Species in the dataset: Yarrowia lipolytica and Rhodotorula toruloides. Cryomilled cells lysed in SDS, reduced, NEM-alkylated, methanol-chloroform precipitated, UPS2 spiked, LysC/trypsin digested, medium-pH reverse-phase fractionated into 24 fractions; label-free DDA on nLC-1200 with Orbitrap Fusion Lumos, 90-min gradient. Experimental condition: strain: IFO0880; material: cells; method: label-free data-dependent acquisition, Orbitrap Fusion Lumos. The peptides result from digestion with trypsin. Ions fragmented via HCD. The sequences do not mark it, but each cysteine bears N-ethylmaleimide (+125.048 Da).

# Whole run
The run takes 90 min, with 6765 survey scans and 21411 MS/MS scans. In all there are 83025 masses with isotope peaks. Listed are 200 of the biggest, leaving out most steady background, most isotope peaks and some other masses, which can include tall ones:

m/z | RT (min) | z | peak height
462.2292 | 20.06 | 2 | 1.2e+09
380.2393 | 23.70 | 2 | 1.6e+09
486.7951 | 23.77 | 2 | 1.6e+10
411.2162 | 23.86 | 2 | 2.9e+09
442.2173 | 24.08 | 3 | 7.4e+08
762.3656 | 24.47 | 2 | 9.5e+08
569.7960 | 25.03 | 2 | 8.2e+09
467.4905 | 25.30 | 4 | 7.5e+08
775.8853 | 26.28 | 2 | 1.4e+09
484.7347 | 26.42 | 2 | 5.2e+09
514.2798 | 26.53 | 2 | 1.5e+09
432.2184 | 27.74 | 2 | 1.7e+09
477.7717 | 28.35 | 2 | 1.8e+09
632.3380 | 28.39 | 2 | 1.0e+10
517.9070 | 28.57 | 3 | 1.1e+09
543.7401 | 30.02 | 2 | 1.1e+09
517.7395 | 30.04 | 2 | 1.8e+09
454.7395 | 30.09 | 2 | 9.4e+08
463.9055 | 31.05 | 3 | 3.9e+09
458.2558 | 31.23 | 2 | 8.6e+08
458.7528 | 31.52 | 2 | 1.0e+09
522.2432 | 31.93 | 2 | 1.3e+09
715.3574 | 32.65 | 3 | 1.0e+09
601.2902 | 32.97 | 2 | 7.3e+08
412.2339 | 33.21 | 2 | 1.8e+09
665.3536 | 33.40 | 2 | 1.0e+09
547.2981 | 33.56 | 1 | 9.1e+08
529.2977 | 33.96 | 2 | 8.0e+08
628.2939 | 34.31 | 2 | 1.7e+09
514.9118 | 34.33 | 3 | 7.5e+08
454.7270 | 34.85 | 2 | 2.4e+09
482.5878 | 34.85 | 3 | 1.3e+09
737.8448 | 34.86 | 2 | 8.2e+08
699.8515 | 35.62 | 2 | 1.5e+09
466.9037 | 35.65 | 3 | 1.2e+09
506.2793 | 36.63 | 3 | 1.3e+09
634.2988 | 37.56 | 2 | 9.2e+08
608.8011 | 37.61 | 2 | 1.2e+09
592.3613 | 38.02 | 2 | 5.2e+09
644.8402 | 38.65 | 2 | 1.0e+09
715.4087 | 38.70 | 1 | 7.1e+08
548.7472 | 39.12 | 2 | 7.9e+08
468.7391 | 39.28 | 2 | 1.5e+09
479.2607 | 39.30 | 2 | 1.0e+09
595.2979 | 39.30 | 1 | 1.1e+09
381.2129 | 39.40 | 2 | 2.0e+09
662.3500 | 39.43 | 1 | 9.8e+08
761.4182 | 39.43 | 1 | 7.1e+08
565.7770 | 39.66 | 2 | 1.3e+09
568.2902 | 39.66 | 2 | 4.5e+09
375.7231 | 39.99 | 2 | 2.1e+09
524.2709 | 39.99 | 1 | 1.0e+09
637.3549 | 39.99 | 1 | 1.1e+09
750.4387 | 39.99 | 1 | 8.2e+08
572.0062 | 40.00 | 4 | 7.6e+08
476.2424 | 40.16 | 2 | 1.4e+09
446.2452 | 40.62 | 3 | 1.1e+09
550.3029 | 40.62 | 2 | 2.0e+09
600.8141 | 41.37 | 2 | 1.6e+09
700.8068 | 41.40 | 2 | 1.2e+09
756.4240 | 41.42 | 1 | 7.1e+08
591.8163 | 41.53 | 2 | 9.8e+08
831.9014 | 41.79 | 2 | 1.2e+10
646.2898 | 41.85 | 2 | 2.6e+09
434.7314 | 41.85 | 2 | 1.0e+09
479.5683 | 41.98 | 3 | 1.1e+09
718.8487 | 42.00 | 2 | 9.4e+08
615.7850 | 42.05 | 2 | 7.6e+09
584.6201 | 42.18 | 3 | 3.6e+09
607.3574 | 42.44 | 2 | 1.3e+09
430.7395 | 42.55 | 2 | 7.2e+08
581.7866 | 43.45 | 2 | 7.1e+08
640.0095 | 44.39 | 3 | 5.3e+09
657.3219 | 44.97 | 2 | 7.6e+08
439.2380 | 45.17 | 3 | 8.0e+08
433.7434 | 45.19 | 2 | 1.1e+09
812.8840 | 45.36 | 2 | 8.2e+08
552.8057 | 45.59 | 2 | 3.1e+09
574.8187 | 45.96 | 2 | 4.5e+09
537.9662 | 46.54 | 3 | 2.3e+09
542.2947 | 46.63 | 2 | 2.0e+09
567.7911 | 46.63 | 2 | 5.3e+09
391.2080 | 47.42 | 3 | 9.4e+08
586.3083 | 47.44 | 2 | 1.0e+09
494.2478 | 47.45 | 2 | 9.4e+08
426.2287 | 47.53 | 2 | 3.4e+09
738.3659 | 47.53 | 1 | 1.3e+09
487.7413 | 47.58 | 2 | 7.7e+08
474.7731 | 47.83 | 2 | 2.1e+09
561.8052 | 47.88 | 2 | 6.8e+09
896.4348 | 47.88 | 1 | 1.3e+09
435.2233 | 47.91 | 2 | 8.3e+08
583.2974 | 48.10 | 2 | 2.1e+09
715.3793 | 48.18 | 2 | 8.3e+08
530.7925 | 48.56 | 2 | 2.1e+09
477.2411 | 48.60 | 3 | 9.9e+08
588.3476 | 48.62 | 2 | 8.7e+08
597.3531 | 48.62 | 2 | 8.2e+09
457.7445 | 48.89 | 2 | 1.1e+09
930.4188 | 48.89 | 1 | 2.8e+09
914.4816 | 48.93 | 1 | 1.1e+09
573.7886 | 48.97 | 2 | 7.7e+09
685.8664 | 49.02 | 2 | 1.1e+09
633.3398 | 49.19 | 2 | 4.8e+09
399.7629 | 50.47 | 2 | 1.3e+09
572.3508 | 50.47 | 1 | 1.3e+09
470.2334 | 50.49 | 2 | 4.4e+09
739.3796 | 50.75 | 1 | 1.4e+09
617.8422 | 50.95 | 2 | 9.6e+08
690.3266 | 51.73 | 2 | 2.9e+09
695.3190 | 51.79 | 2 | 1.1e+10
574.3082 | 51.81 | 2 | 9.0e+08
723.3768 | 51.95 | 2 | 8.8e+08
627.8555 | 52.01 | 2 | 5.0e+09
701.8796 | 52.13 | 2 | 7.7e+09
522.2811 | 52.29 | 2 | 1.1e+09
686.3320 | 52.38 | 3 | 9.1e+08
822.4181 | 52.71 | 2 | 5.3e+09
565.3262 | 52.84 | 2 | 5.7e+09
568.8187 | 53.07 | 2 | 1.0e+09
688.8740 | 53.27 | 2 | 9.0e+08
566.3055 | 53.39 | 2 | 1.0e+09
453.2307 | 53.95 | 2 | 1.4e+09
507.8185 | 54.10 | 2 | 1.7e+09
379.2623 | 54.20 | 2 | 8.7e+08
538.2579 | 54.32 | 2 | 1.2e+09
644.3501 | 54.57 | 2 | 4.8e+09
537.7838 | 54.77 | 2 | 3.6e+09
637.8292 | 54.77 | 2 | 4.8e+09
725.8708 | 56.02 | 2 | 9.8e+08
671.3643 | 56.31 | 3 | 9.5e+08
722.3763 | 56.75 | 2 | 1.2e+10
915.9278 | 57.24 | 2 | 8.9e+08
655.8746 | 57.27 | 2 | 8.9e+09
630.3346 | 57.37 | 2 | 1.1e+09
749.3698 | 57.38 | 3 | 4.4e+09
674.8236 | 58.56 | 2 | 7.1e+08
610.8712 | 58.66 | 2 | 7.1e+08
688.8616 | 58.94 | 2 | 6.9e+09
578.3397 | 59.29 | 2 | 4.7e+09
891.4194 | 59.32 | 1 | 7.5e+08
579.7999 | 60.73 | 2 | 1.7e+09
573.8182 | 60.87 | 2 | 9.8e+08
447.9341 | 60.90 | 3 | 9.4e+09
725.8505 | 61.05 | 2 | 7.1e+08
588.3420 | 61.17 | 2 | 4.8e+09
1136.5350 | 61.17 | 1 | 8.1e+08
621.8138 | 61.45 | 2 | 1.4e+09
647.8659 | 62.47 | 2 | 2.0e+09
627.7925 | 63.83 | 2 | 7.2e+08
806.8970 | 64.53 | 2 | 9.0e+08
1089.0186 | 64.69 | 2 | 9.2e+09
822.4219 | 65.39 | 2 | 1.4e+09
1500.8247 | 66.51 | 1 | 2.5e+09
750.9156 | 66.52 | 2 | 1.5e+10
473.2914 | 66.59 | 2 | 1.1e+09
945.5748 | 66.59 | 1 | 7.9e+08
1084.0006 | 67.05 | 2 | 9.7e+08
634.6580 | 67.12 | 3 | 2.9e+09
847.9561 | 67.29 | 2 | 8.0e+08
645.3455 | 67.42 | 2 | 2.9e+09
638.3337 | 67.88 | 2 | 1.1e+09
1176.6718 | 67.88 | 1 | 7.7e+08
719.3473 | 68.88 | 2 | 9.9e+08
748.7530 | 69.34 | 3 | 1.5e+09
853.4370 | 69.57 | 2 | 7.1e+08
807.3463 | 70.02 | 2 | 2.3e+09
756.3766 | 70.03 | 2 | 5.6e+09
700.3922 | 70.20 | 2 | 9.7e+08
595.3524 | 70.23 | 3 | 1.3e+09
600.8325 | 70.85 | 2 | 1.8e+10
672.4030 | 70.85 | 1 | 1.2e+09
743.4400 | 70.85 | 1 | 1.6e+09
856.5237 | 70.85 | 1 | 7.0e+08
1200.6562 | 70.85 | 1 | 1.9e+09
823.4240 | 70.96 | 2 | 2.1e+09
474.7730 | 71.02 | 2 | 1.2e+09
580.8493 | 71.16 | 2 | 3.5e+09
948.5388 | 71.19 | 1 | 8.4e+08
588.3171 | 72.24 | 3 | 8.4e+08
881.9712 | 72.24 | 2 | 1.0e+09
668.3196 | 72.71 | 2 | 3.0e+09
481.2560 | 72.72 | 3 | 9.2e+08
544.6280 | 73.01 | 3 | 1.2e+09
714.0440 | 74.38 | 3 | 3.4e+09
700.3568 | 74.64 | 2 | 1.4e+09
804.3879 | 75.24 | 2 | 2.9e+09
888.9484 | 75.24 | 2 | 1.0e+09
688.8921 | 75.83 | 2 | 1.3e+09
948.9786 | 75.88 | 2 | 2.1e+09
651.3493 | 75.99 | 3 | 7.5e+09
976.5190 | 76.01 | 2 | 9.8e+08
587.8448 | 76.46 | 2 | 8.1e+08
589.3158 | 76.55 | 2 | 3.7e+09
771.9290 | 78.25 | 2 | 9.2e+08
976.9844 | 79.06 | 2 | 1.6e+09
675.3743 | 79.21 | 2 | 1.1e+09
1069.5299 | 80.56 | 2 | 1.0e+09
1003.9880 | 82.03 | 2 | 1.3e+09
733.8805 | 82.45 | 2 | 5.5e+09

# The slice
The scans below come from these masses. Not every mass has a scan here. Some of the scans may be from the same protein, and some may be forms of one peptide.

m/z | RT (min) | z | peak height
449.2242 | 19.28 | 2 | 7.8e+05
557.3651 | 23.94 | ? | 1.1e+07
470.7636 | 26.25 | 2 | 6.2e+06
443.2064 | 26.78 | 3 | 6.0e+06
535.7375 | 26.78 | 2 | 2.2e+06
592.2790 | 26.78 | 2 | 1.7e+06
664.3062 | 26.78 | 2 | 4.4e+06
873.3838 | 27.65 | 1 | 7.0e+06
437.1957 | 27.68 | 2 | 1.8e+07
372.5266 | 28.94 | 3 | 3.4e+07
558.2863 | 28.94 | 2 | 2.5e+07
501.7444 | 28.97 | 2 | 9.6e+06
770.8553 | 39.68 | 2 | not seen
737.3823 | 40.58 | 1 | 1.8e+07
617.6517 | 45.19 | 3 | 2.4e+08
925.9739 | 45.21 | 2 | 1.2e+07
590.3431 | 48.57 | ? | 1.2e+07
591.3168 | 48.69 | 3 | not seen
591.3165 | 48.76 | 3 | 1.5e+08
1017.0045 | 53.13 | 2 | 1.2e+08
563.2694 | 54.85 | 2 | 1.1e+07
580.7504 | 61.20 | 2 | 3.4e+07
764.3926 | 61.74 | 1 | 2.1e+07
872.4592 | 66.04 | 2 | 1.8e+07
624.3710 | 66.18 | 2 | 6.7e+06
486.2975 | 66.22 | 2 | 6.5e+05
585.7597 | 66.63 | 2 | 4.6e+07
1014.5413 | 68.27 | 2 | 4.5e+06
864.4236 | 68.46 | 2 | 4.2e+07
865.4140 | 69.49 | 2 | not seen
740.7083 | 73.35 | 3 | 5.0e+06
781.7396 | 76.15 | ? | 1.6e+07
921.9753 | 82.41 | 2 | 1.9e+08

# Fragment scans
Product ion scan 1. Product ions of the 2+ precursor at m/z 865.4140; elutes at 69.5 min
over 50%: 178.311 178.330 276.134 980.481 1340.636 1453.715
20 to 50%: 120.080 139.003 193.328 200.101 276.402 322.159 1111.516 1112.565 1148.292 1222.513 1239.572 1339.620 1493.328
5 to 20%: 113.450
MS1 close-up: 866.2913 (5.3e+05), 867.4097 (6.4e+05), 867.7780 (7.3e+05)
Fragment assignments:
- 980.481: y9
- 1111.516: y10 +M
- 1239.572: y11 +Q
- 1340.636: y12 +T
- 1453.715: y13 +L
- 276.134: b2 +FQ
- 120.080: imm. F
Best candidate: FQLTQMTGEWSSSVK selected as M+1
Probability: 90%
Other possibilities: none
Protein: Yeast cell wall synthesis Kre9/Knh1-like N-terminal domain-containing protein (FGENESH: predicted gene_9.42, A0A0K3CK85) (or a close relative)

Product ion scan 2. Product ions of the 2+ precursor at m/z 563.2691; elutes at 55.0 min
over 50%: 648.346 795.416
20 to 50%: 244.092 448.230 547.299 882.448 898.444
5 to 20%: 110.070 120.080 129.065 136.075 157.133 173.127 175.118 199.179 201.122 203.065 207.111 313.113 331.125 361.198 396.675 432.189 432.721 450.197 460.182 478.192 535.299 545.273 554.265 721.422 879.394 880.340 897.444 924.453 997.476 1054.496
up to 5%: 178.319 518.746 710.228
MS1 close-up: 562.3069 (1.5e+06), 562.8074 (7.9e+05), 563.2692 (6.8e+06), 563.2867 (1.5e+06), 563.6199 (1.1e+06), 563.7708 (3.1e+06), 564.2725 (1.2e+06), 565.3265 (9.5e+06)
Fragment assignments:
- 175.118: y1 +R
- 361.198: y2 +W
- 448.230: y3 +S
- 547.299: y4 +V
- 648.346: y5 +T
- 795.416: y6 +F
- 882.448: y7 +S
- 997.476: y8 +D
- 1054.496: y9 +G
- 129.065: b2 +AG
- 244.092: b3 +D
- 331.125: b4 +S
- 478.192: b5 +F
- 432.721: y7-H2O^2
- 518.746: y9-H2O^2
- 313.113: b4-H2O
- 460.182: b5-H2O
- 450.197: a5
- 554.265: parent-H2O^2
- 173.127: internal TV-CO
- 201.122: internal TV
- 203.065: internal DS
- 120.080: imm. F
Best candidate: AGDSFTVSWR
Probability: 99%
Other possibilities: none
Protein: Yeast cell wall synthesis Kre9/Knh1-like N-terminal domain-containing protein (FGENESH: predicted gene_9.42, A0A0K3CK85)

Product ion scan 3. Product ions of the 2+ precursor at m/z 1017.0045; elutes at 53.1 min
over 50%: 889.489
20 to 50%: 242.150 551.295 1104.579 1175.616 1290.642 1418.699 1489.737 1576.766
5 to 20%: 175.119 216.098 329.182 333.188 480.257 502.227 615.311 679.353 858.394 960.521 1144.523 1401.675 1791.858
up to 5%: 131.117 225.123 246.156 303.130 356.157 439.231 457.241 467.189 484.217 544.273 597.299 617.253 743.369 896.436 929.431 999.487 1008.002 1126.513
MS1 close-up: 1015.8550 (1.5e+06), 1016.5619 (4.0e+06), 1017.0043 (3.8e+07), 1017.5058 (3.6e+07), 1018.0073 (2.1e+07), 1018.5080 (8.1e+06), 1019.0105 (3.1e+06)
Fragment assignments:
- 175.119: y1 +R
- 246.156: y2 +A
- 333.188: y3 +S
- 480.257: y4 +F
- 551.295: y5 +A
- 679.353: y6 +Q
- 889.489: y8 +PL
- 960.521: y9 +A
- 1104.579: y11 +SG
- 1175.616: y12 +A
- 1290.642: y13 +D
- 1418.699: y14 +Q
- 1489.737: y15 +A
- 1576.766: y16 +S
- 1791.858: y18 +SQ
- 896.436: y18^2
- 242.150: b2 +IQ
- 329.182: b3 +S
- 457.241: b4 +Q
- 544.273: b5 +S
- 615.311: b6 +A
- 743.369: b7 +Q
- 858.394: b8 +D
- 929.431: b9 +A
- 1144.523: b12 +SGA
- 1401.675: y14-NH3
- 225.123: b2-NH3
- 439.231: b4-H2O
- 597.299: b6-H2O
- 1126.513: b12-H2O
- 1008.002: parent-H2O^2
- 216.098: internal QS
- 303.130: internal SQS
Best candidate: IQSQSAQDASGAPLQAFSAR
Probability: 99%
Other possibilities: none
Protein: Yeast cell wall synthesis Kre9/Knh1-like N-terminal domain-containing protein (FGENESH: predicted gene_9.42, A0A0K3CK85)

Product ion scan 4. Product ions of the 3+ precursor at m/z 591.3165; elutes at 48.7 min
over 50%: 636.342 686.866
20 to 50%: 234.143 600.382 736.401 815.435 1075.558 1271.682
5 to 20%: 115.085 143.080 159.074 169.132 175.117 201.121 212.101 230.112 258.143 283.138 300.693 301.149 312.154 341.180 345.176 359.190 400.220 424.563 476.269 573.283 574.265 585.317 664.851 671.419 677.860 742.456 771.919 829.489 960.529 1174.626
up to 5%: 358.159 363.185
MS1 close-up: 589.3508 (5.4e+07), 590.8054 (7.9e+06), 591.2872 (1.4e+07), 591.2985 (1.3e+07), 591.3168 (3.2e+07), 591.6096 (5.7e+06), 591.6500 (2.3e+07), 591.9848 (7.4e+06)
Fragment assignments:
- 600.382: y5
- 300.693: y5^2
- 671.419: y6 +A
- 742.456: y7 +A
- 829.489: y8 +S
- 960.529: y9 +M
- 1075.558: y10 +D
- 1174.626: y11 +V
- 1271.682: y12 +P
- 636.342: y12^2
- 686.866: y13^2 +T
- 736.401: y14^2 +V
- 771.919: y15^2 +A
- 815.435: y16^2 +S
- 143.080: b2 +AA
- 230.112: b3 +S
- 301.149: b4 +A
- 400.220: b5 +V
- 677.860: y13-H2O^2
- 212.101: b3-H2O
- 283.138: b4-H2O
- 115.085: a2
- 585.317: parent-H2O^3
- 159.074: internal AS
- 201.121: internal VT
- 258.143: internal SAV
- 312.154: internal PVD
- 359.190: internal SAVT
Best candidate: AASAVTPVDMSAAPSLRK
Probability: 99%
Other possibilities: none
Protein: BY PROTMAP: gi|647397055|emb|CDR39823.1| RHTO0S04e10198g1_1 [Rhodosporidium toruloides] (FGENESH: predicted gene_1.416, A0A0K3C7T5)

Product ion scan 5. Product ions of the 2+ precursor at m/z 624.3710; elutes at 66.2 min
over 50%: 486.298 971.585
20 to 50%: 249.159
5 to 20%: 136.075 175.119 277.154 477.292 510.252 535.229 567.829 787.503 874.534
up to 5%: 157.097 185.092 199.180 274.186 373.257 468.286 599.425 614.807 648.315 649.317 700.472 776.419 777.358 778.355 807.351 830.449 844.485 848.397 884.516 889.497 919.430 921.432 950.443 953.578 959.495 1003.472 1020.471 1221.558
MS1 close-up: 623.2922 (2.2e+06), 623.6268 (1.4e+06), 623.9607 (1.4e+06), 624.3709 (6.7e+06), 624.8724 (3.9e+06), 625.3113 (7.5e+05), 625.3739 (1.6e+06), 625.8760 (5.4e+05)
Fragment assignments:
- 175.119: y1 +R
- 274.186: y2 +V
- 373.257: y3 +V
- 599.425: y5 +LL
- 700.472: y6 +T
- 787.503: y7 +S
- 874.534: y8 +S
- 971.585: y9 +P
- 486.298: y9^2
- 567.829: y10^2 +Y
- 277.154: b2 +LY
- 649.317: b6
- 953.578: y9-H2O
- 477.292: y9-H2O^2
- 249.159: a2
- 157.097: internal PS-CO
- 185.092: internal PS
- 136.075: imm. Y
Best candidate: LYPSSTLLVVR
Probability: 99%
Other possibilities: none
Protein: Indole-diterpene biosynthesis protein PaxU (AAT19DRAFT_14396, A0A2T0ABJ5)
Likely also present: SGTPHYYLTAEINMDR (3+), giving y4 535.229, y5 648.315, y6 777.358, y7 848.397, b8 919.430, b9 1020.471

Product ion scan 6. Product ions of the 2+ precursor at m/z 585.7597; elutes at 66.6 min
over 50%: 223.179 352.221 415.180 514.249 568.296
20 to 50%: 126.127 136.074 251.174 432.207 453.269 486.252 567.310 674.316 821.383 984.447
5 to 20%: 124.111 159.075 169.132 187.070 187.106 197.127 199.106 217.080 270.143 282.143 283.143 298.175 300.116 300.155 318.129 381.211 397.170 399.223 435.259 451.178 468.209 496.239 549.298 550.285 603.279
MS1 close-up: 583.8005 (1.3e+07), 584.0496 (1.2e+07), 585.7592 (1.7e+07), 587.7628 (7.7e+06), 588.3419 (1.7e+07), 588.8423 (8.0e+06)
Fragment assignments:
- 603.279: y4
- 674.316: y5 +A
- 821.383: y6 +F
- 984.447: y7 +Y
- 187.070: b2 +DA
- 159.075: a2
- 136.074: imm. Y
Best candidate: DAYFACLDK
Probability: 99%
Other possibilities: none
Protein: BY PROTMAP: gi|472583331|gb|EMS20974.1| cytochrome c oxidase, subunit VIb [Rhodosporidium toruloides NP11] gi|647401755|emb|CDR48110.1| RHTO0S16e01464g1_1 [Rhodosporidium toruloides] (FGENESH: predicted gene_2.267, A0A0K3C9B5)

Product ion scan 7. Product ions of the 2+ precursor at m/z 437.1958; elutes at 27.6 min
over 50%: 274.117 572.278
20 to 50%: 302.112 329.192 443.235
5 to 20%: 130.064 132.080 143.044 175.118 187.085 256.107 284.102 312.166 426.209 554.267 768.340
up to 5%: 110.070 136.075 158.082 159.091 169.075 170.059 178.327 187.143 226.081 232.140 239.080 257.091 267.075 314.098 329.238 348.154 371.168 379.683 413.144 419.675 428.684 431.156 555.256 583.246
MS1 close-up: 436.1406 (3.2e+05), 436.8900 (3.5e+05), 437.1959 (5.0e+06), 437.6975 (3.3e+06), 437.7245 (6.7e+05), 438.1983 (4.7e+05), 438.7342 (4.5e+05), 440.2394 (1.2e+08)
Fragment assignments:
- 175.118: y1 +R
- 232.140: y2 +G
- 329.192: y3 +P
- 443.235: y4 +N
- 572.278: y5 +E
- 379.683: y6^2 +W
- 302.112: b2 +DW
- 431.156: b3 +E
- 312.166: y3-NH3
- 426.209: y4-NH3
- 554.267: y5-H2O
- 555.256: y5-NH3
- 371.168: y6-NH3^2
- 284.102: b2-H2O
- 413.144: b3-H2O
- 274.117: a2
- 428.684: parent-NH3^2
- 159.091: imm. W
Best candidate: DWENPGR
Probability: 99%
Other possibilities: none
Protein: BY PROTMAP: gi|472586754|gb|EMS24273.1| signal recognition particle subunit SRP19 [Rhodosporidium toruloides NP11] gi|647398167|emb|CDR41797.1| RHTO0S06e06502g1_1 [Rhodosporidium toruloides] (FGENESH: predicted gene_3.440, A0A0K3CB61)

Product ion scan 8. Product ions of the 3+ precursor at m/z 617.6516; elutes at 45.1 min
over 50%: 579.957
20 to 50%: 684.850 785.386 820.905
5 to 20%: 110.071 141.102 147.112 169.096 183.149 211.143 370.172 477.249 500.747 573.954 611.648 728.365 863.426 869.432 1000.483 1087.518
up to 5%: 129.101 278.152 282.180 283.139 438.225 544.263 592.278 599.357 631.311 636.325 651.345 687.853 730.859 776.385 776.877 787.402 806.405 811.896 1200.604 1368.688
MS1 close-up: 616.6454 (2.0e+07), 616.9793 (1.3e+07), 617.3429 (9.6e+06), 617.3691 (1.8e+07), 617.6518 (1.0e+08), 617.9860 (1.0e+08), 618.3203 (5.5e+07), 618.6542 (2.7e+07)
Fragment assignments:
- 147.112: y1 +K
- 278.152: y2 +M
- 477.249: y4 +QA
- 592.278: y5 +D
- 806.405: y7 +TL
- 863.426: y8 +G
- 1000.483: y9 +H
- 500.747: y9^2
- 1087.518: y10 +S
- 544.263: y10^2
- 1200.604: y11 +I
- 636.325: y12^2 +A
- 1368.688: y13 +P
- 684.850: y13^2
- 728.365: y14^2 +S
- 785.386: y15^2 +N
- 820.905: y16^2 +A
- 869.432: y17^2 +P
- 579.957: y17^3
- 211.143: b2 +LP
- 282.180: b3 +A
- 651.345: b7
- 687.853: b14^2
- 787.402: b16^2 +QA
- 129.101: y1-H2O
- 776.385: y15-H2O^2
- 776.877: y15-NH3^2
- 811.896: y16-H2O^2
- 183.149: a2
- 611.648: parent-H2O^3
- 141.102: internal PA-CO
- 169.096: internal PA
- 283.139: internal PAN
- 370.172: internal PANS
- 110.071: imm. H
Best candidate: LPANSPAISHGTLDQAMK
Probability: 99%
Other possibilities: none
Protein: BY PROTMAP: gi|472586754|gb|EMS24273.1| signal recognition particle subunit SRP19 [Rhodosporidium toruloides NP11] gi|647398167|emb|CDR41797.1| RHTO0S06e06502g1_1 [Rhodosporidium toruloides] (FGENESH: predicted gene_3.440, A0A0K3CB61)

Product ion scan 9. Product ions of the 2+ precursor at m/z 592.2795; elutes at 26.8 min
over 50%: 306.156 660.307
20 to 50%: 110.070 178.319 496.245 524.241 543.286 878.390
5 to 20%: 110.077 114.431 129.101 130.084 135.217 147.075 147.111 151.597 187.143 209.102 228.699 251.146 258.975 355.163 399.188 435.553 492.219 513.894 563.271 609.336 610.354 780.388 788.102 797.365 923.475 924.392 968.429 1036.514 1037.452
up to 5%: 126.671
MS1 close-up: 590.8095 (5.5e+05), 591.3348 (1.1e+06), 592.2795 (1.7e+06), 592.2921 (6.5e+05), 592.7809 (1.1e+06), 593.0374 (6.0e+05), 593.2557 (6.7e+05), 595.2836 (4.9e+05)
Fragment assignments:
- 306.156: y2 +MR
- 492.219: y4 +AD
- 660.307: y6 +PA
- 797.365: y7 +H
- 399.188: y7^2
- 524.241: b5
- 878.390: b9
- 496.245: a5
- 209.102: internal AH
- 110.070: imm. H
Best candidate: LSDAHPAADMR
Probability: 99%
Other possibilities: none
Protein: BY PROTMAP: gi|342319280|gb|EGU11229.1| Serine/arginine repetitive matrix protein 2 [Rhodotorula glutinis ATCC 204091] (FGENESH: predicted gene_1.830, A0A0K3C5K5)

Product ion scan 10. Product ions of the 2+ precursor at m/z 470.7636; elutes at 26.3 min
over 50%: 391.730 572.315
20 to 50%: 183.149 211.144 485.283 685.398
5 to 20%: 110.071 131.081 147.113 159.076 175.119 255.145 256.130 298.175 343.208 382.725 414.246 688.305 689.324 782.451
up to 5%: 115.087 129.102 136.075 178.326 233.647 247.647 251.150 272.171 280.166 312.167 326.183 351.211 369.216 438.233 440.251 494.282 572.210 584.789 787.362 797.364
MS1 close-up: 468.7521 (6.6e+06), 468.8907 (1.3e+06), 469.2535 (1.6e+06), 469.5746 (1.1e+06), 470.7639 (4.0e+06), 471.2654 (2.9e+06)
Fragment assignments:
- 175.119: y1 +R
- 343.208: y3 +PA
- 414.246: y4 +A
- 485.283: y5 +A
- 572.315: y6 +S
- 685.398: y7 +L
- 782.451: y8 +P
- 391.730: y8^2
- 159.076: b2 +SA
- 256.130: b3 +P
- 369.216: b4 +L
- 326.183: y3-NH3
- 382.725: y8-H2O^2
- 438.233: b5-H2O
- 131.081: a2
- 183.149: internal PL-CO
- 211.144: internal PL
- 280.166: internal PLS-H2O
- 298.175: internal PLS
- 440.251: internal PLSAA
Best candidate: SAPLSAAPAR
Probability: 95%
Other possibilities: none
Protein: BY PROTMAP: gi|342319280|gb|EGU11229.1| Serine/arginine repetitive matrix protein 2 [Rhodotorula glutinis ATCC 204091] (FGENESH: predicted gene_1.830, A0A0K3C5K5)

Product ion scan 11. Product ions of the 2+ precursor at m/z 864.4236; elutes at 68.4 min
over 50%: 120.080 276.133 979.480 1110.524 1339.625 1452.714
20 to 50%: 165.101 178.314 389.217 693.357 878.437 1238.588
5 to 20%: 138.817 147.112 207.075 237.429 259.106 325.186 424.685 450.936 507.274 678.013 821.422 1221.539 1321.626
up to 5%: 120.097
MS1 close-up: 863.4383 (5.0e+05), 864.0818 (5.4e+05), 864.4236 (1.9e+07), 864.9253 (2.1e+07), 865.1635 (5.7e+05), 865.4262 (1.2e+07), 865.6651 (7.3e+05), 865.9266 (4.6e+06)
Fragment assignments:
- 147.112: y1 +K
- 507.274: y5
- 693.357: y6 +W
- 821.422: y7 +Q
- 878.437: y8 +G
- 979.480: y9 +T
- 1110.524: y10 +M
- 1238.588: y11 +Q
- 1339.625: y12 +T
- 1452.714: y13 +L
- 276.133: b2 +FQ
- 389.217: b3 +L
- 1221.539: y11-NH3
- 1321.626: y12-H2O
- 259.106: b2-NH3
- 120.080: imm. F
Best candidate: FQLTQMTGQWSSSVK
Probability: 99%
Other possibilities: none
Protein: Yeast cell wall synthesis Kre9/Knh1-like N-terminal domain-containing protein (FGENESH: predicted gene_9.42, A0A0K3CK85)

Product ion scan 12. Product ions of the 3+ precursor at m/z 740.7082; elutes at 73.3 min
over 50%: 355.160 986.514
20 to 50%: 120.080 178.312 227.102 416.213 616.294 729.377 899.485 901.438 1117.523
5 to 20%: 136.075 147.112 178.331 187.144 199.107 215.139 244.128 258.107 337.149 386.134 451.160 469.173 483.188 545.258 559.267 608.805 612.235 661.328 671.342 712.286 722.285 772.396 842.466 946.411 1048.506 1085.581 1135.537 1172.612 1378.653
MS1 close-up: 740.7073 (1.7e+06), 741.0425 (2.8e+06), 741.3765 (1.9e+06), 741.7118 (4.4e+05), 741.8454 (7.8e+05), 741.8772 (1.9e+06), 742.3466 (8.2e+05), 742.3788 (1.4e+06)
Fragment assignments:
- 147.112: y1 +K
- 416.213: y4 +GPD
- 545.258: y5 +E
- 616.294: y6 +A
- 729.377: y7 +L
- 842.466: y8 +I
- 899.485: y9 +G
- 986.514: y10 +S
- 1085.581: y11 +V
- 1172.612: y12 +S
- 671.342: b6
- 772.396: b7 +T
- 901.438: b8 +E
- 1048.506: b9 +F
- 1135.537: b10 +S
- 661.328: b12^2 +VS
- 1378.653: b13 +G
- 244.128: y2-H2O
- 1117.523: b10-H2O
- 559.267: b10-H2O^2
- 608.805: b11-H2O^2
- 187.144: internal TL-CO
- 215.139: internal TL
- 258.107: internal AEG
- 355.160: internal AEGP
- 120.080: imm. F
Best candidate: DRTLGQTEFSVSGILAEGPDK
Probability: 99%
Other possibilities: none
Protein: BY PROTMAP: gi|647397055|emb|CDR39823.1| RHTO0S04e10198g1_1 [Rhodosporidium toruloides] (FGENESH: predicted gene_1.416, A0A0K3C7T5)

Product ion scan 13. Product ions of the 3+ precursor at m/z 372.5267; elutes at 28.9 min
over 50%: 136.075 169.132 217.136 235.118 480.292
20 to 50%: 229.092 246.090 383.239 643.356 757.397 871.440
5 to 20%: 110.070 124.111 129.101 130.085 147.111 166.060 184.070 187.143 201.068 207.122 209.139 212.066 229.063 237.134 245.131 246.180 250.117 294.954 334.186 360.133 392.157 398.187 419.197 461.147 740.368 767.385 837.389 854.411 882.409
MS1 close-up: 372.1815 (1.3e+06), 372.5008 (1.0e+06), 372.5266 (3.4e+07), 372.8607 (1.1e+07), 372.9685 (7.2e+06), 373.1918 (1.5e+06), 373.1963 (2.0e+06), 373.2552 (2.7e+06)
Fragment assignments:
- 147.111: y1 +K
- 246.180: y2 +V
- 383.239: y3 +H
- 480.292: y4 +P
- 643.356: y5 +Y
- 757.397: y6 +N
- 871.440: y7 +N
- 245.131: b2 +LM
- 129.101: y1-H2O
- 130.085: y1-NH3
- 740.368: y6-NH3
- 854.411: y7-NH3
- 217.136: a2
- 207.122: internal PH-CO
- 209.139: internal HV-CO
- 229.092: internal NN
- 235.118: internal PH
- 237.134: internal HV
- 246.090: internal MN
- 334.186: internal PHV
- 360.133: internal MNN
- 392.157: internal NNY
- 110.070: imm. H
- 136.075: imm. Y
Best candidate: LMNNYPHVK
Probability: 99%
Other possibilities: none
Protein: BY PROTMAP: gi|647397055|emb|CDR39823.1| RHTO0S04e10198g1_1 [Rhodosporidium toruloides] (FGENESH: predicted gene_1.416, A0A0K3C7T5)

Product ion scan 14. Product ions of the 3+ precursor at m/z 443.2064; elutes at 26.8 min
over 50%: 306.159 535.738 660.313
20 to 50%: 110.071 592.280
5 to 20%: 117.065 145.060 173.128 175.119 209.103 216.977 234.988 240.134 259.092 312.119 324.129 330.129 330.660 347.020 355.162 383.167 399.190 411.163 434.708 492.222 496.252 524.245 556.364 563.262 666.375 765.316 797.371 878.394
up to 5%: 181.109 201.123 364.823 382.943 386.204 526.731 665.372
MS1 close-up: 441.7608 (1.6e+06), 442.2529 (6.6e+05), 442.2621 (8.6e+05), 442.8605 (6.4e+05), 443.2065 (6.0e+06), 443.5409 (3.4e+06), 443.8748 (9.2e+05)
Relative to scan 9, this peptide measures about 144.05 Da heavier. The two peak together, so the shorter may have broken off the longer in the ion source. Recurring here: that scan's y2, y4, y6, y7 and y7^2.
Fragment assignments:
- 175.119: y1 +R
- 306.159: y2 +M
- 492.222: y4 +AD
- 563.262: y5 +A
- 660.313: y6 +P
- 330.660: y6^2
- 797.371: y7 +H
- 399.190: y7^2
- 434.708: y8^2 +A
- 535.738: y10^2 +SD
- 592.280: y11^2 +L
- 145.060: b2 +GS
- 526.731: y10-H2O^2
- 240.134: b3-H2O
- 117.065: a2
- 173.128: internal SL-CO
- 181.109: internal AH-CO
- 201.123: internal SL
- 209.103: internal AH
- 324.129: internal DAH
- 355.162: internal PAAD
- 411.163: internal SDAH
- 110.071: imm. H
Best candidate: GSLSDAHPAADMR
Probability: 99%
Other possibilities: none
Protein: BY PROTMAP: gi|342319280|gb|EGU11229.1| Serine/arginine repetitive matrix protein 2 [Rhodotorula glutinis ATCC 204091] (FGENESH: predicted gene_1.830, A0A0K3C5K5)

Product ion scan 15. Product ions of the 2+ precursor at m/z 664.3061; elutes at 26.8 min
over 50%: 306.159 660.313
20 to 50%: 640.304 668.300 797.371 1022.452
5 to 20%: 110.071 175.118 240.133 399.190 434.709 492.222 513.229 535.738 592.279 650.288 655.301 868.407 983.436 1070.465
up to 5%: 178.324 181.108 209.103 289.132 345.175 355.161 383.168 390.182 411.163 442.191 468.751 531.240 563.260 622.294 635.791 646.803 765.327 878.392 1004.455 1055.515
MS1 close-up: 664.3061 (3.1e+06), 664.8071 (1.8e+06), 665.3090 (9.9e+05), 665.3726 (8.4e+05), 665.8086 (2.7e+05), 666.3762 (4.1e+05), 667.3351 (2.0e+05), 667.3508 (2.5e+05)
Same neutral mass as scan 14, in a different charge state and at about the same time. Shared peaks include scan 14's y4, y5, y6, y7, y7^2, y8^2, y10^2 and y11^2.
Fragment assignments:
- 175.118: y1 +R
- 306.159: y2 +M
- 492.222: y4 +AD
- 563.260: y5 +A
- 660.313: y6 +P
- 797.371: y7 +H
- 399.190: y7^2
- 868.407: y8 +A
- 434.709: y8^2
- 983.436: y9 +D
- 1070.465: y10 +S
- 535.738: y10^2
- 592.279: y11^2 +L
- 635.791: y12^2 +S
- 345.175: b4
- 531.240: b6 +DA
- 668.300: b7 +H
- 1022.452: b11
- 289.132: y2-NH3
- 390.182: y7-H2O^2
- 240.133: b3-H2O
- 442.191: b5-H2O
- 513.229: b6-H2O
- 650.288: b7-H2O
- 640.304: a7
- 655.301: parent-H2O^2
- 181.108: internal AH-CO
- 209.103: internal AH
- 355.161: internal PAAD
- 411.163: internal SDAH
- 110.071: imm. H
Best candidate: GSLSDAHPAADMR
Probability: 99%
Other possibilities: none
Protein: BY PROTMAP: gi|342319280|gb|EGU11229.1| Serine/arginine repetitive matrix protein 2 [Rhodotorula glutinis ATCC 204091] (FGENESH: predicted gene_1.830, A0A0K3C5K5)

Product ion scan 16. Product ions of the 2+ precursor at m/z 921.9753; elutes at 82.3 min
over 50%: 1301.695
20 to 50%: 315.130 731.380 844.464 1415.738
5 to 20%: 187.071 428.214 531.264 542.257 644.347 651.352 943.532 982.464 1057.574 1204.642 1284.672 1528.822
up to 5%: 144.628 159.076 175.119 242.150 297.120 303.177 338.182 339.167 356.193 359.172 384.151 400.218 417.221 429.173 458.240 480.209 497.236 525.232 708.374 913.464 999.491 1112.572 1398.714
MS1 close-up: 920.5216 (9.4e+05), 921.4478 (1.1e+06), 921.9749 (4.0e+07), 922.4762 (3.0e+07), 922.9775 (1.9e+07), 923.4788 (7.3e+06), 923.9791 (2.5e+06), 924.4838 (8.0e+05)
Fragment assignments:
- 175.119: y1 +R
- 303.177: y2 +Q
- 417.221: y3 +N
- 531.264: y4 +N
- 644.347: y5 +L
- 731.380: y6 +S
- 844.464: y7 +L
- 943.532: y8 +V
- 1057.574: y9 +N
- 1204.642: y10 +F
- 1301.695: y11 +P
- 651.352: y11^2
- 1415.738: y12 +N
- 708.374: y12^2
- 1528.822: y13 +I
- 187.071: b2 +GE
- 315.130: b3 +Q
- 428.214: b4 +I
- 542.257: b5 +N
- 999.491: b9
- 1112.572: b10 +L
- 1284.672: y11-NH3
- 1398.714: y12-NH3
- 297.120: b3-H2O
- 525.232: b5-NH3
- 982.464: b9-NH3
- 159.076: a2
- 400.218: a4
- 913.464: parent-NH3^2
- 242.150: internal QI
- 356.193: internal QIN
- 359.172: internal NPF
- 458.240: internal PFNV
Best candidate: GEQINPFNVLSLNNQR
Probability: 99%
Other possibilities: none
Protein: BY PROTMAP: gi|647397055|emb|CDR39823.1| RHTO0S04e10198g1_1 [Rhodosporidium toruloides] (FGENESH: predicted gene_1.416, A0A0K3C7T5)

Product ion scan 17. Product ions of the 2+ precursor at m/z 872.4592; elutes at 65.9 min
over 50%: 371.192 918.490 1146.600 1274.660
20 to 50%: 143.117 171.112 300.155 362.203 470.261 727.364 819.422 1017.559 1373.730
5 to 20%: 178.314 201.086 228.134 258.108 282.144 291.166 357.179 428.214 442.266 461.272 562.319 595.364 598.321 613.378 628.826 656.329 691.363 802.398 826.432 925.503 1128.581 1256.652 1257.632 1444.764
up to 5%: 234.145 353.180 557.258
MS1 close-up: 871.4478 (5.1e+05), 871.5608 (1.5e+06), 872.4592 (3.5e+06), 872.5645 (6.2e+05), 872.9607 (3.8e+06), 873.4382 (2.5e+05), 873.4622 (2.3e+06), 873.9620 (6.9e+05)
Fragment assignments:
- 234.145: y2 +SK
- 291.166: y3 +G
- 362.203: y4 +A
- 461.272: y5 +V
- 562.319: y6 +T
- 691.363: y7 +E
- 819.422: y8 +Q
- 918.490: y9 +V
- 1017.559: y10 +V
- 1146.600: y11 +E
- 1274.660: y12 +Q
- 1373.730: y13 +V
- 1444.764: y14 +A
- 171.112: b2 +AV
- 300.155: b3 +E
- 371.192: b4 +A
- 470.261: b5 +V
- 598.321: b6 +Q
- 727.364: b7 +E
- 826.432: b8 +V
- 925.503: b9 +V
- 802.398: y8-NH3
- 1128.581: y11-H2O
- 1256.652: y12-H2O
- 1257.632: y12-NH3
- 628.826: y12-H2O^2
- 282.144: b3-H2O
- 353.180: b4-H2O
- 143.117: a2
- 442.266: a5
- 201.086: internal EA
- 228.134: internal VQ
- 258.108: internal QE
- 357.179: internal VQE
- 428.214: internal EAVQ
Best candidate: AVEAVQEVVQETVAGSK
Probability: 99%
Other possibilities: none
Protein: BY PROTMAP: gi|342319280|gb|EGU11229.1| Serine/arginine repetitive matrix protein 2 [Rhodotorula glutinis ATCC 204091] (FGENESH: predicted gene_1.830, A0A0K3C5K5)

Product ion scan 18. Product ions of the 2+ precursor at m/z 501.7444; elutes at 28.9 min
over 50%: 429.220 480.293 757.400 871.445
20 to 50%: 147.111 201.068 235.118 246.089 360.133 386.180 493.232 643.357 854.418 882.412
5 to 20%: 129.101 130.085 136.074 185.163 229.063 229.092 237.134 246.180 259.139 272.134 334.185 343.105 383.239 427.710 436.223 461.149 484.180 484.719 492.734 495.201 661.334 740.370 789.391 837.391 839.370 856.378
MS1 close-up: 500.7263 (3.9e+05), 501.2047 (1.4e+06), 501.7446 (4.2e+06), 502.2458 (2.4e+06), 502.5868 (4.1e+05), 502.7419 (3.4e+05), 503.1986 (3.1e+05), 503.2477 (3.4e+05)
Compared with scan 13, the neutral mass is about 113.08 Da lighter. The two peak together, so the shorter may have broken off the longer in the ion source. Recurring here: scan 13's y1, y2, y3, y4, y5, y6 and y7.
Fragment assignments:
- 147.111: y1 +K
- 246.180: y2 +V
- 383.239: y3 +H
- 480.293: y4 +P
- 643.357: y5 +Y
- 757.400: y6 +N
- 871.445: y7 +N
- 436.223: y7^2
- 246.089: b2 +MN
- 360.133: b3 +N
- 856.378: b7
- 129.101: y1-H2O
- 130.085: y1-NH3
- 740.370: y6-NH3
- 854.418: y7-NH3
- 427.710: y7-NH3^2
- 229.063: b2-NH3
- 343.105: b3-NH3
- 492.734: parent-H2O^2
- 493.232: parent-NH3^2
- 229.092: internal NN
- 235.118: internal PH
- 237.134: internal HV
- 334.185: internal PHV
- 136.074: imm. Y
Best candidate: MNNYPHVK
Probability: 99%
Other possibilities: none
Protein: BY PROTMAP: gi|647397055|emb|CDR39823.1| RHTO0S04e10198g1_1 [Rhodosporidium toruloides] (FGENESH: predicted gene_1.416, A0A0K3C7T5)

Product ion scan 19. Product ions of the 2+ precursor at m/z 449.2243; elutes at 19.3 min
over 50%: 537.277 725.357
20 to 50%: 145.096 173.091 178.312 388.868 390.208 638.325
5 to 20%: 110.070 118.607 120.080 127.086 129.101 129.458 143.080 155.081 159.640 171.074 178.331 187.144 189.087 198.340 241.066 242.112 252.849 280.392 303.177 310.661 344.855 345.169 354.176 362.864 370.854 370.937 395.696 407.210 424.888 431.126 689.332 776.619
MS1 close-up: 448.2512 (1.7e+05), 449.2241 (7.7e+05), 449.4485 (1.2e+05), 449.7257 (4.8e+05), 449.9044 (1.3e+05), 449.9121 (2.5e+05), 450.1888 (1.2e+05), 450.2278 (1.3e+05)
Fragment assignments:
- 303.177: y3 +AGR
- 390.208: y4 +S
- 537.277: y5 +F
- 638.325: y6 +T
- 725.357: y7 +S
- 173.091: b2 +AT
- 310.661: y6-H2O^2
- 354.176: y7-H2O^2
- 155.081: b2-H2O
- 242.112: b3-H2O
- 145.096: a2
- 171.074: internal TS-H2O
- 189.087: internal TS
- 120.080: imm. F
Best candidate: ATSTFSAGR
Probability: 99%
Other possibilities: none
Protein: BY PROTMAP: gi|647397055|emb|CDR39823.1| RHTO0S04e10198g1_1 [Rhodosporidium toruloides] (FGENESH: predicted gene_1.416, A0A0K3C7T5)

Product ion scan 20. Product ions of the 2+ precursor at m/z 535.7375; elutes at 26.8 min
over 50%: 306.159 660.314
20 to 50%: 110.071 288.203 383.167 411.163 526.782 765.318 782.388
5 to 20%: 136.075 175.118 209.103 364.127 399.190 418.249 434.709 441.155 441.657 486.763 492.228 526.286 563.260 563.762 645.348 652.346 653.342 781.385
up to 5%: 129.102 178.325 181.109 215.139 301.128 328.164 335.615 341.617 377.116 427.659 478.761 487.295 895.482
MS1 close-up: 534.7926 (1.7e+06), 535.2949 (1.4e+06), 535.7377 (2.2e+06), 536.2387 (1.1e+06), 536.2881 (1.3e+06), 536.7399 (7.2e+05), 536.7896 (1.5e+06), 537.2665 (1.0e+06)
Relative to scan 9, this peptide measures about 113.08 Da lighter. The two peak together, so the shorter may have broken off the longer in the ion source. Shared peaks include scan 9's y2, y4, y6 and y7^2. Moved by the same mass: scan 9's b5 to 411.163 (b4 here), b9 to 765.318 (b8 here).
Fragment assignments:
- 175.118: y1 +R
- 306.159: y2 +M
- 492.228: y4 +AD
- 563.260: y5 +A
- 660.314: y6 +P
- 399.190: y7^2 +H
- 434.709: y8^2 +A
- 411.163: b4
- 765.318: b8
- 383.167: a4
- 181.109: internal AH-CO
- 209.103: internal AH
- 110.071: imm. H
Best candidate: SDAHPAADMR
Probability: 99%
Other possibilities: none
Protein: BY PROTMAP: gi|342319280|gb|EGU11229.1| Serine/arginine repetitive matrix protein 2 [Rhodotorula glutinis ATCC 204091] (FGENESH: predicted gene_1.830, A0A0K3C5K5)

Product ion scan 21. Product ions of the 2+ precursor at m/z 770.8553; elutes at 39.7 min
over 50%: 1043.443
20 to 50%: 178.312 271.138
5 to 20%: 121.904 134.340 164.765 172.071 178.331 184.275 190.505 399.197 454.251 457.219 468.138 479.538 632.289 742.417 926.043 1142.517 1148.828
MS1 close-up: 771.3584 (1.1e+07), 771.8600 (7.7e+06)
Fragment assignments:
- 1043.443: y9
- 1142.517: y10 +V
- 172.071: b2 +NG
- 271.138: b3 +V
- 399.197: b4 +Q
Best candidate: NGVQVPGQEGEACK
Probability: 90%
Other possibilities: none
Protein: BY PROTMAP: gi|472583331|gb|EMS20974.1| cytochrome c oxidase, subunit VIb [Rhodosporidium toruloides NP11] gi|647401755|emb|CDR48110.1| RHTO0S16e01464g1_1 [Rhodosporidium toruloides] (FGENESH: predicted gene_2.267, A0A0K3C9B5)

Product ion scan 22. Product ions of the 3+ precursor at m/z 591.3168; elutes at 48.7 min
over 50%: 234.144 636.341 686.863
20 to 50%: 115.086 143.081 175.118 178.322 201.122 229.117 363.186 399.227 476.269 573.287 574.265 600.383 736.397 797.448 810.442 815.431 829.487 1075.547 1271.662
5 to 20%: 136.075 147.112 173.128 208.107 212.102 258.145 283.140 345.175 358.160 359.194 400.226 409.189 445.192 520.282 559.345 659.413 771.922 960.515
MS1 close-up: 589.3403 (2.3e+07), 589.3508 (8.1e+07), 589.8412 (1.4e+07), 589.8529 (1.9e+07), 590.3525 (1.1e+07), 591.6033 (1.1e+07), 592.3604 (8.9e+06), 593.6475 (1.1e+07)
The same precursor as scan 4 and at about the same time. Shared peaks include that scan's y9, y10, y12, y12^2, y13^2, y14^2, y15^2 and y16^2.
Fragment assignments:
- 147.112: y1 +K
- 600.383: y5
- 829.487: y8 +SAA
- 960.515: y9 +M
- 1075.547: y10 +D
- 1271.662: y12 +PV
- 636.341: y12^2
- 686.863: y13^2 +T
- 736.397: y14^2 +V
- 771.922: y15^2 +A
- 815.431: y16^2 +S
- 143.081: b2 +AA
- 212.102: b3-H2O
- 283.140: b4-H2O
- 115.086: a2
- 173.128: internal VT-CO
- 201.122: internal VT
- 258.145: internal SAV
- 359.194: internal SAVT
Best candidate: AASAVTPVDMSAAPSLRK
Probability: 99%
Other possibilities: none
Protein: BY PROTMAP: gi|647397055|emb|CDR39823.1| RHTO0S04e10198g1_1 [Rhodosporidium toruloides] (FGENESH: predicted gene_1.416, A0A0K3C7T5)

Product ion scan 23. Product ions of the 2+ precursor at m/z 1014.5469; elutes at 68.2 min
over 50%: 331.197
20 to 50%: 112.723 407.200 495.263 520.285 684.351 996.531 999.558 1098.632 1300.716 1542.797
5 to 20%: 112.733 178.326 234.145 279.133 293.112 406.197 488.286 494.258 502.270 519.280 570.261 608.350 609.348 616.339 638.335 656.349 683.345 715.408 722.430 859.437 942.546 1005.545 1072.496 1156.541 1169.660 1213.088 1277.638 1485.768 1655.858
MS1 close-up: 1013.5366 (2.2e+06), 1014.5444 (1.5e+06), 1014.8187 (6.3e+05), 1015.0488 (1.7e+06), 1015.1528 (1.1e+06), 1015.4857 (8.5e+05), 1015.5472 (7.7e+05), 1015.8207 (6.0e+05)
Fragment assignments:
- 488.286: y6
- 616.339: y8 +GA
- 715.408: y9 +V
- 942.546: y12 +GGI
- 999.558: y13 +G
- 1098.632: y14 +V
- 1169.660: y15 +A
- 1300.716: y16 +M
- 1485.768: y19 +GGA
- 1542.797: y20 +G
- 1655.858: y21 +L
- 859.437: b10
- 1005.545: parent-H2O^2
Best candidate: IGTTLGGGAMAVGGGIVGAGGAVGK
Probability: 45%
Other possibilities: IGTTLGGGAMAVGGGLVGAGGAVGK, 45%
These differ only by I and L, which have the same mass.
Protein: BY PROTMAP: gi|647397055|emb|CDR39823.1| RHTO0S04e10198g1_1 [Rhodosporidium toruloides] (FGENESH: predicted gene_1.416, A0A0K3C7T5)

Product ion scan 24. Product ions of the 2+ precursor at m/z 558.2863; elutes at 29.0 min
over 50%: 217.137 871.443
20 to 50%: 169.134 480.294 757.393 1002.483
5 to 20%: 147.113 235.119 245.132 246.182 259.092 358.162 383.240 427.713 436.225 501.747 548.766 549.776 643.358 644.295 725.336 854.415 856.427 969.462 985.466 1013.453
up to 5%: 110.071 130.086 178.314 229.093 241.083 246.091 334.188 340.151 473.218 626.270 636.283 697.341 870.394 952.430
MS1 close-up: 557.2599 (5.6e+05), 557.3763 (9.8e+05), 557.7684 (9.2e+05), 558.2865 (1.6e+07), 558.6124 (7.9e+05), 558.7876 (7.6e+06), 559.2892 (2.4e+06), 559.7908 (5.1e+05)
Same neutral mass as scan 13, in a different charge state and at about the same time. Recurring here: that scan's b2, y1, y2, y3, y4, y5, y6 and y7.
Fragment assignments:
- 147.113: y1 +K
- 246.182: y2 +V
- 383.240: y3 +H
- 480.294: y4 +P
- 643.358: y5 +Y
- 757.393: y6 +N
- 871.443: y7 +N
- 436.225: y7^2
- 1002.483: y8 +M
- 501.747: y8^2
- 245.132: b2 +LM
- 473.218: b4 +NN
- 636.283: b5 +Y
- 870.394: b7 +PH
- 969.462: b8 +V
- 130.086: y1-NH3
- 854.415: y7-NH3
- 427.713: y7-NH3^2
- 985.466: y8-NH3
- 952.430: b8-NH3
- 217.137: a2
- 549.776: parent-NH3^2
- 229.093: internal NN
- 235.119: internal PH
- 246.091: internal MN
- 334.188: internal PHV
- 110.071: imm. H
Best candidate: LMNNYPHVK
Probability: 99%
Other possibilities: none
Protein: BY PROTMAP: gi|647397055|emb|CDR39823.1| RHTO0S04e10198g1_1 [Rhodosporidium toruloides] (FGENESH: predicted gene_1.416, A0A0K3C7T5)

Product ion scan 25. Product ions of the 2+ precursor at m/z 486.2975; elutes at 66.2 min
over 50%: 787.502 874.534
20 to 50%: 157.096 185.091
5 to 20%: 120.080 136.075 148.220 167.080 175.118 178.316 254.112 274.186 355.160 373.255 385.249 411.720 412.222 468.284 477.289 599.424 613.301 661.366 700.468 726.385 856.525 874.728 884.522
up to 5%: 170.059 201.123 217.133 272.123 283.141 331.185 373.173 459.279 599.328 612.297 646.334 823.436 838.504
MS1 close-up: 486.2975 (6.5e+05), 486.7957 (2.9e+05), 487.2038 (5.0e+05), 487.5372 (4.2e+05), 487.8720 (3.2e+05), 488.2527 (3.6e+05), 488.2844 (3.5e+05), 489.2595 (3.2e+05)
Compared with scan 5, the neutral mass is about 276.15 Da lighter. Shared peaks include scan 5's y1, y2, y3, y5, y6, y7 and y8. Moved by the same mass: that scan's b6 to 373.173 (b4 here).
Fragment assignments:
- 175.118: y1 +R
- 274.186: y2 +V
- 373.255: y3 +V
- 599.424: y5 +LL
- 700.468: y6 +T
- 787.502: y7 +S
- 874.534: y8 +S
- 185.091: b2 +PS
- 272.123: b3 +S
- 373.173: b4 +T
- 385.249: y7-H2O^2
- 856.525: y8-H2O
- 167.080: b2-H2O
- 254.112: b3-H2O
- 355.160: b4-H2O
- 157.096: a2
- 477.289: parent-H2O^2
Best candidate: PSSTLLVVR
Probability: 99%
Other possibilities: none
Protein: Indole-diterpene biosynthesis protein PaxU (AAT19DRAFT_14396, A0A2T0ABJ5)

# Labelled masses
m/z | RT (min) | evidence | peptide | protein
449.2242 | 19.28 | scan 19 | ATSTFSAGR | BY PROTMAP: gi|647397055|emb|CDR39823.1| RHTO0S04e10198g1_1 [Rhodosporidium toruloides] (A0A0K3C7T5)
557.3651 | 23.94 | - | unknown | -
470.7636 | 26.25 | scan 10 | SAPLSAAPAR | BY PROTMAP: gi|342319280|gb|EGU11229.1| Serine/arginine repetitive matrix protein 2 [Rhodotorula glutinis ATCC 204091] (A0A0K3C5K5)
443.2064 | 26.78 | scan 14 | GSLSDAHPAADMR | BY PROTMAP: gi|342319280|gb|EGU11229.1| Serine/arginine repetitive matrix protein 2 [Rhodotorula glutinis ATCC 204091] (A0A0K3C5K5)
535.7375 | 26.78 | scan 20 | SDAHPAADMR | BY PROTMAP: gi|342319280|gb|EGU11229.1| Serine/arginine repetitive matrix protein 2 [Rhodotorula glutinis ATCC 204091] (A0A0K3C5K5)
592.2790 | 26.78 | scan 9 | LSDAHPAADMR | BY PROTMAP: gi|342319280|gb|EGU11229.1| Serine/arginine repetitive matrix protein 2 [Rhodotorula glutinis ATCC 204091] (A0A0K3C5K5)
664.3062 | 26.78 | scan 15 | GSLSDAHPAADMR | BY PROTMAP: gi|342319280|gb|EGU11229.1| Serine/arginine repetitive matrix protein 2 [Rhodotorula glutinis ATCC 204091] (A0A0K3C5K5)
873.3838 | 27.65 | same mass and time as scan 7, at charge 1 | DWENPGR | BY PROTMAP: gi|472586754|gb|EMS24273.1| signal recognition particle subunit SRP19 [Rhodosporidium toruloides NP11] gi|647398167|emb|CDR41797.1| RHTO0S06e06502g1_1 [Rhodosporidium toruloides] (A0A0K3CB61)
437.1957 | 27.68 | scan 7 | DWENPGR | BY PROTMAP: gi|472586754|gb|EMS24273.1| signal recognition particle subunit SRP19 [Rhodosporidium toruloides NP11] gi|647398167|emb|CDR41797.1| RHTO0S06e06502g1_1 [Rhodosporidium toruloides] (A0A0K3CB61)
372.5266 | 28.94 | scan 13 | LMNNYPHVK | BY PROTMAP: gi|647397055|emb|CDR39823.1| RHTO0S04e10198g1_1 [Rhodosporidium toruloides] (A0A0K3C7T5)
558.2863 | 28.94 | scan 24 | LMNNYPHVK | BY PROTMAP: gi|647397055|emb|CDR39823.1| RHTO0S04e10198g1_1 [Rhodosporidium toruloides] (A0A0K3C7T5)
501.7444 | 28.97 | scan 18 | MNNYPHVK | BY PROTMAP: gi|647397055|emb|CDR39823.1| RHTO0S04e10198g1_1 [Rhodosporidium toruloides] (A0A0K3C7T5)
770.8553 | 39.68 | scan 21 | NGVQVPGQEGEACK | BY PROTMAP: gi|472583331|gb|EMS20974.1| cytochrome c oxidase, subunit VIb [Rhodosporidium toruloides NP11] gi|647401755|emb|CDR48110.1| RHTO0S16e01464g1_1 [Rhodosporidium toruloides] (A0A0K3C9B5)
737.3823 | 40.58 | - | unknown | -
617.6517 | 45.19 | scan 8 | LPANSPAISHGTLDQAMK | BY PROTMAP: gi|472586754|gb|EMS24273.1| signal recognition particle subunit SRP19 [Rhodosporidium toruloides NP11] gi|647398167|emb|CDR41797.1| RHTO0S06e06502g1_1 [Rhodosporidium toruloides] (A0A0K3CB61)
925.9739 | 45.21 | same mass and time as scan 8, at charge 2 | LPANSPAISHGTLDQAMK | BY PROTMAP: gi|472586754|gb|EMS24273.1| signal recognition particle subunit SRP19 [Rhodosporidium toruloides NP11] gi|647398167|emb|CDR41797.1| RHTO0S06e06502g1_1 [Rhodosporidium toruloides] (A0A0K3CB61)
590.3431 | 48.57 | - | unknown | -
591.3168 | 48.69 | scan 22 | AASAVTPVDMSAAPSLRK | BY PROTMAP: gi|647397055|emb|CDR39823.1| RHTO0S04e10198g1_1 [Rhodosporidium toruloides] (A0A0K3C7T5)
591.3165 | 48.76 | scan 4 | AASAVTPVDMSAAPSLRK | BY PROTMAP: gi|647397055|emb|CDR39823.1| RHTO0S04e10198g1_1 [Rhodosporidium toruloides] (A0A0K3C7T5)
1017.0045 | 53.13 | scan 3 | IQSQSAQDASGAPLQAFSAR | Yeast cell wall synthesis Kre9/Knh1-like N-terminal domain-containing protein (A0A0K3CK85)
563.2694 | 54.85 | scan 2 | AGDSFTVSWR | Yeast cell wall synthesis Kre9/Knh1-like N-terminal domain-containing protein (A0A0K3CK85)
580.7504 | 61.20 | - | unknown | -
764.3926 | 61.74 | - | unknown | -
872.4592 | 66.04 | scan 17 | AVEAVQEVVQETVAGSK | BY PROTMAP: gi|342319280|gb|EGU11229.1| Serine/arginine repetitive matrix protein 2 [Rhodotorula glutinis ATCC 204091] (A0A0K3C5K5)
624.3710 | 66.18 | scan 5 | LYPSSTLLVVR | Indole-diterpene biosynthesis protein PaxU (A0A2T0ABJ5)
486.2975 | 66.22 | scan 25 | PSSTLLVVR | Indole-diterpene biosynthesis protein PaxU (A0A2T0ABJ5)
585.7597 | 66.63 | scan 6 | DAYFACLDK | BY PROTMAP: gi|472583331|gb|EMS20974.1| cytochrome c oxidase, subunit VIb [Rhodosporidium toruloides NP11] gi|647401755|emb|CDR48110.1| RHTO0S16e01464g1_1 [Rhodosporidium toruloides] (A0A0K3C9B5)
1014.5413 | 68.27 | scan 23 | IGTTLGGGAMAVGGGIVGAGGAVGK (I or L uncertain) | BY PROTMAP: gi|647397055|emb|CDR39823.1| RHTO0S04e10198g1_1 [Rhodosporidium toruloides] (A0A0K3C7T5)
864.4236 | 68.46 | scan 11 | FQLTQMTGQWSSSVK | Yeast cell wall synthesis Kre9/Knh1-like N-terminal domain-containing protein (A0A0K3CK85)
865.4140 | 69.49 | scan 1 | FQLTQMTGEWSSSVK selected as M+1 | Yeast cell wall synthesis Kre9/Knh1-like N-terminal domain-containing protein (A0A0K3CK85) (or a close relative)
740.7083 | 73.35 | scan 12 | DRTLGQTEFSVSGILAEGPDK | BY PROTMAP: gi|647397055|emb|CDR39823.1| RHTO0S04e10198g1_1 [Rhodosporidium toruloides] (A0A0K3C7T5)
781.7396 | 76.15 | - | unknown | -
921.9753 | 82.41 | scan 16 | GEQINPFNVLSLNNQR | BY PROTMAP: gi|647397055|emb|CDR39823.1| RHTO0S04e10198g1_1 [Rhodosporidium toruloides] (A0A0K3C7T5)

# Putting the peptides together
- Scans 1, 2, 3 and 11: 4 peptides of Yeast cell wall synthesis Kre9/Knh1-like N-terminal domain-containing protein (FGENESH: predicted gene_9.42, A0A0K3CK85). These scans cover residues 35-44 and 107-141 of its 229 residues. 1 of the peptides could also come from a close relative.
- Scans 4, 12, 13, 16, 18, 19, 22, 23 and 24: 7 peptides of BY PROTMAP: gi|647397055|emb|CDR39823.1| RHTO0S04e10198g1_1 [Rhodosporidium toruloides] (FGENESH: predicted gene_1.416, A0A0K3C7T5). These scans cover residues 48-65, 395-403, 632-647, 829-849 and 1243-1276 of its 1553 residues.
- Scans 5 and 25: 2 peptides of Indole-diterpene biosynthesis protein PaxU (AAT19DRAFT_14396, A0A2T0ABJ5). These scans cover residues 61-71 of its 298 residues.
- Scans 6 and 21: 2 peptides of BY PROTMAP: gi|472583331|gb|EMS20974.1| cytochrome c oxidase, subunit VIb [Rhodosporidium toruloides NP11] gi|647401755|emb|CDR48110.1| RHTO0S16e01464g1_1 [Rhodosporidium toruloides] (FGENESH: predicted gene_2.267, A0A0K3C9B5). These scans cover residues 33-55 of its 99 residues.
- Scans 7 and 8: 2 peptides of BY PROTMAP: gi|472586754|gb|EMS24273.1| signal recognition particle subunit SRP19 [Rhodosporidium toruloides NP11] gi|647398167|emb|CDR41797.1| RHTO0S06e06502g1_1 [Rhodosporidium toruloides] (FGENESH: predicted gene_3.440, A0A0K3CB61). These scans cover residues 127-133 and 189-206 of its 260 residues.
- Scans 9, 10, 14, 15, 17 and 20: 5 peptides of BY PROTMAP: gi|342319280|gb|EGU11229.1| Serine/arginine repetitive matrix protein 2 [Rhodotorula glutinis ATCC 204091] (FGENESH: predicted gene_1.830, A0A0K3C5K5). These scans cover residues 104-120, 162-174 and 242-251 of its 350 residues.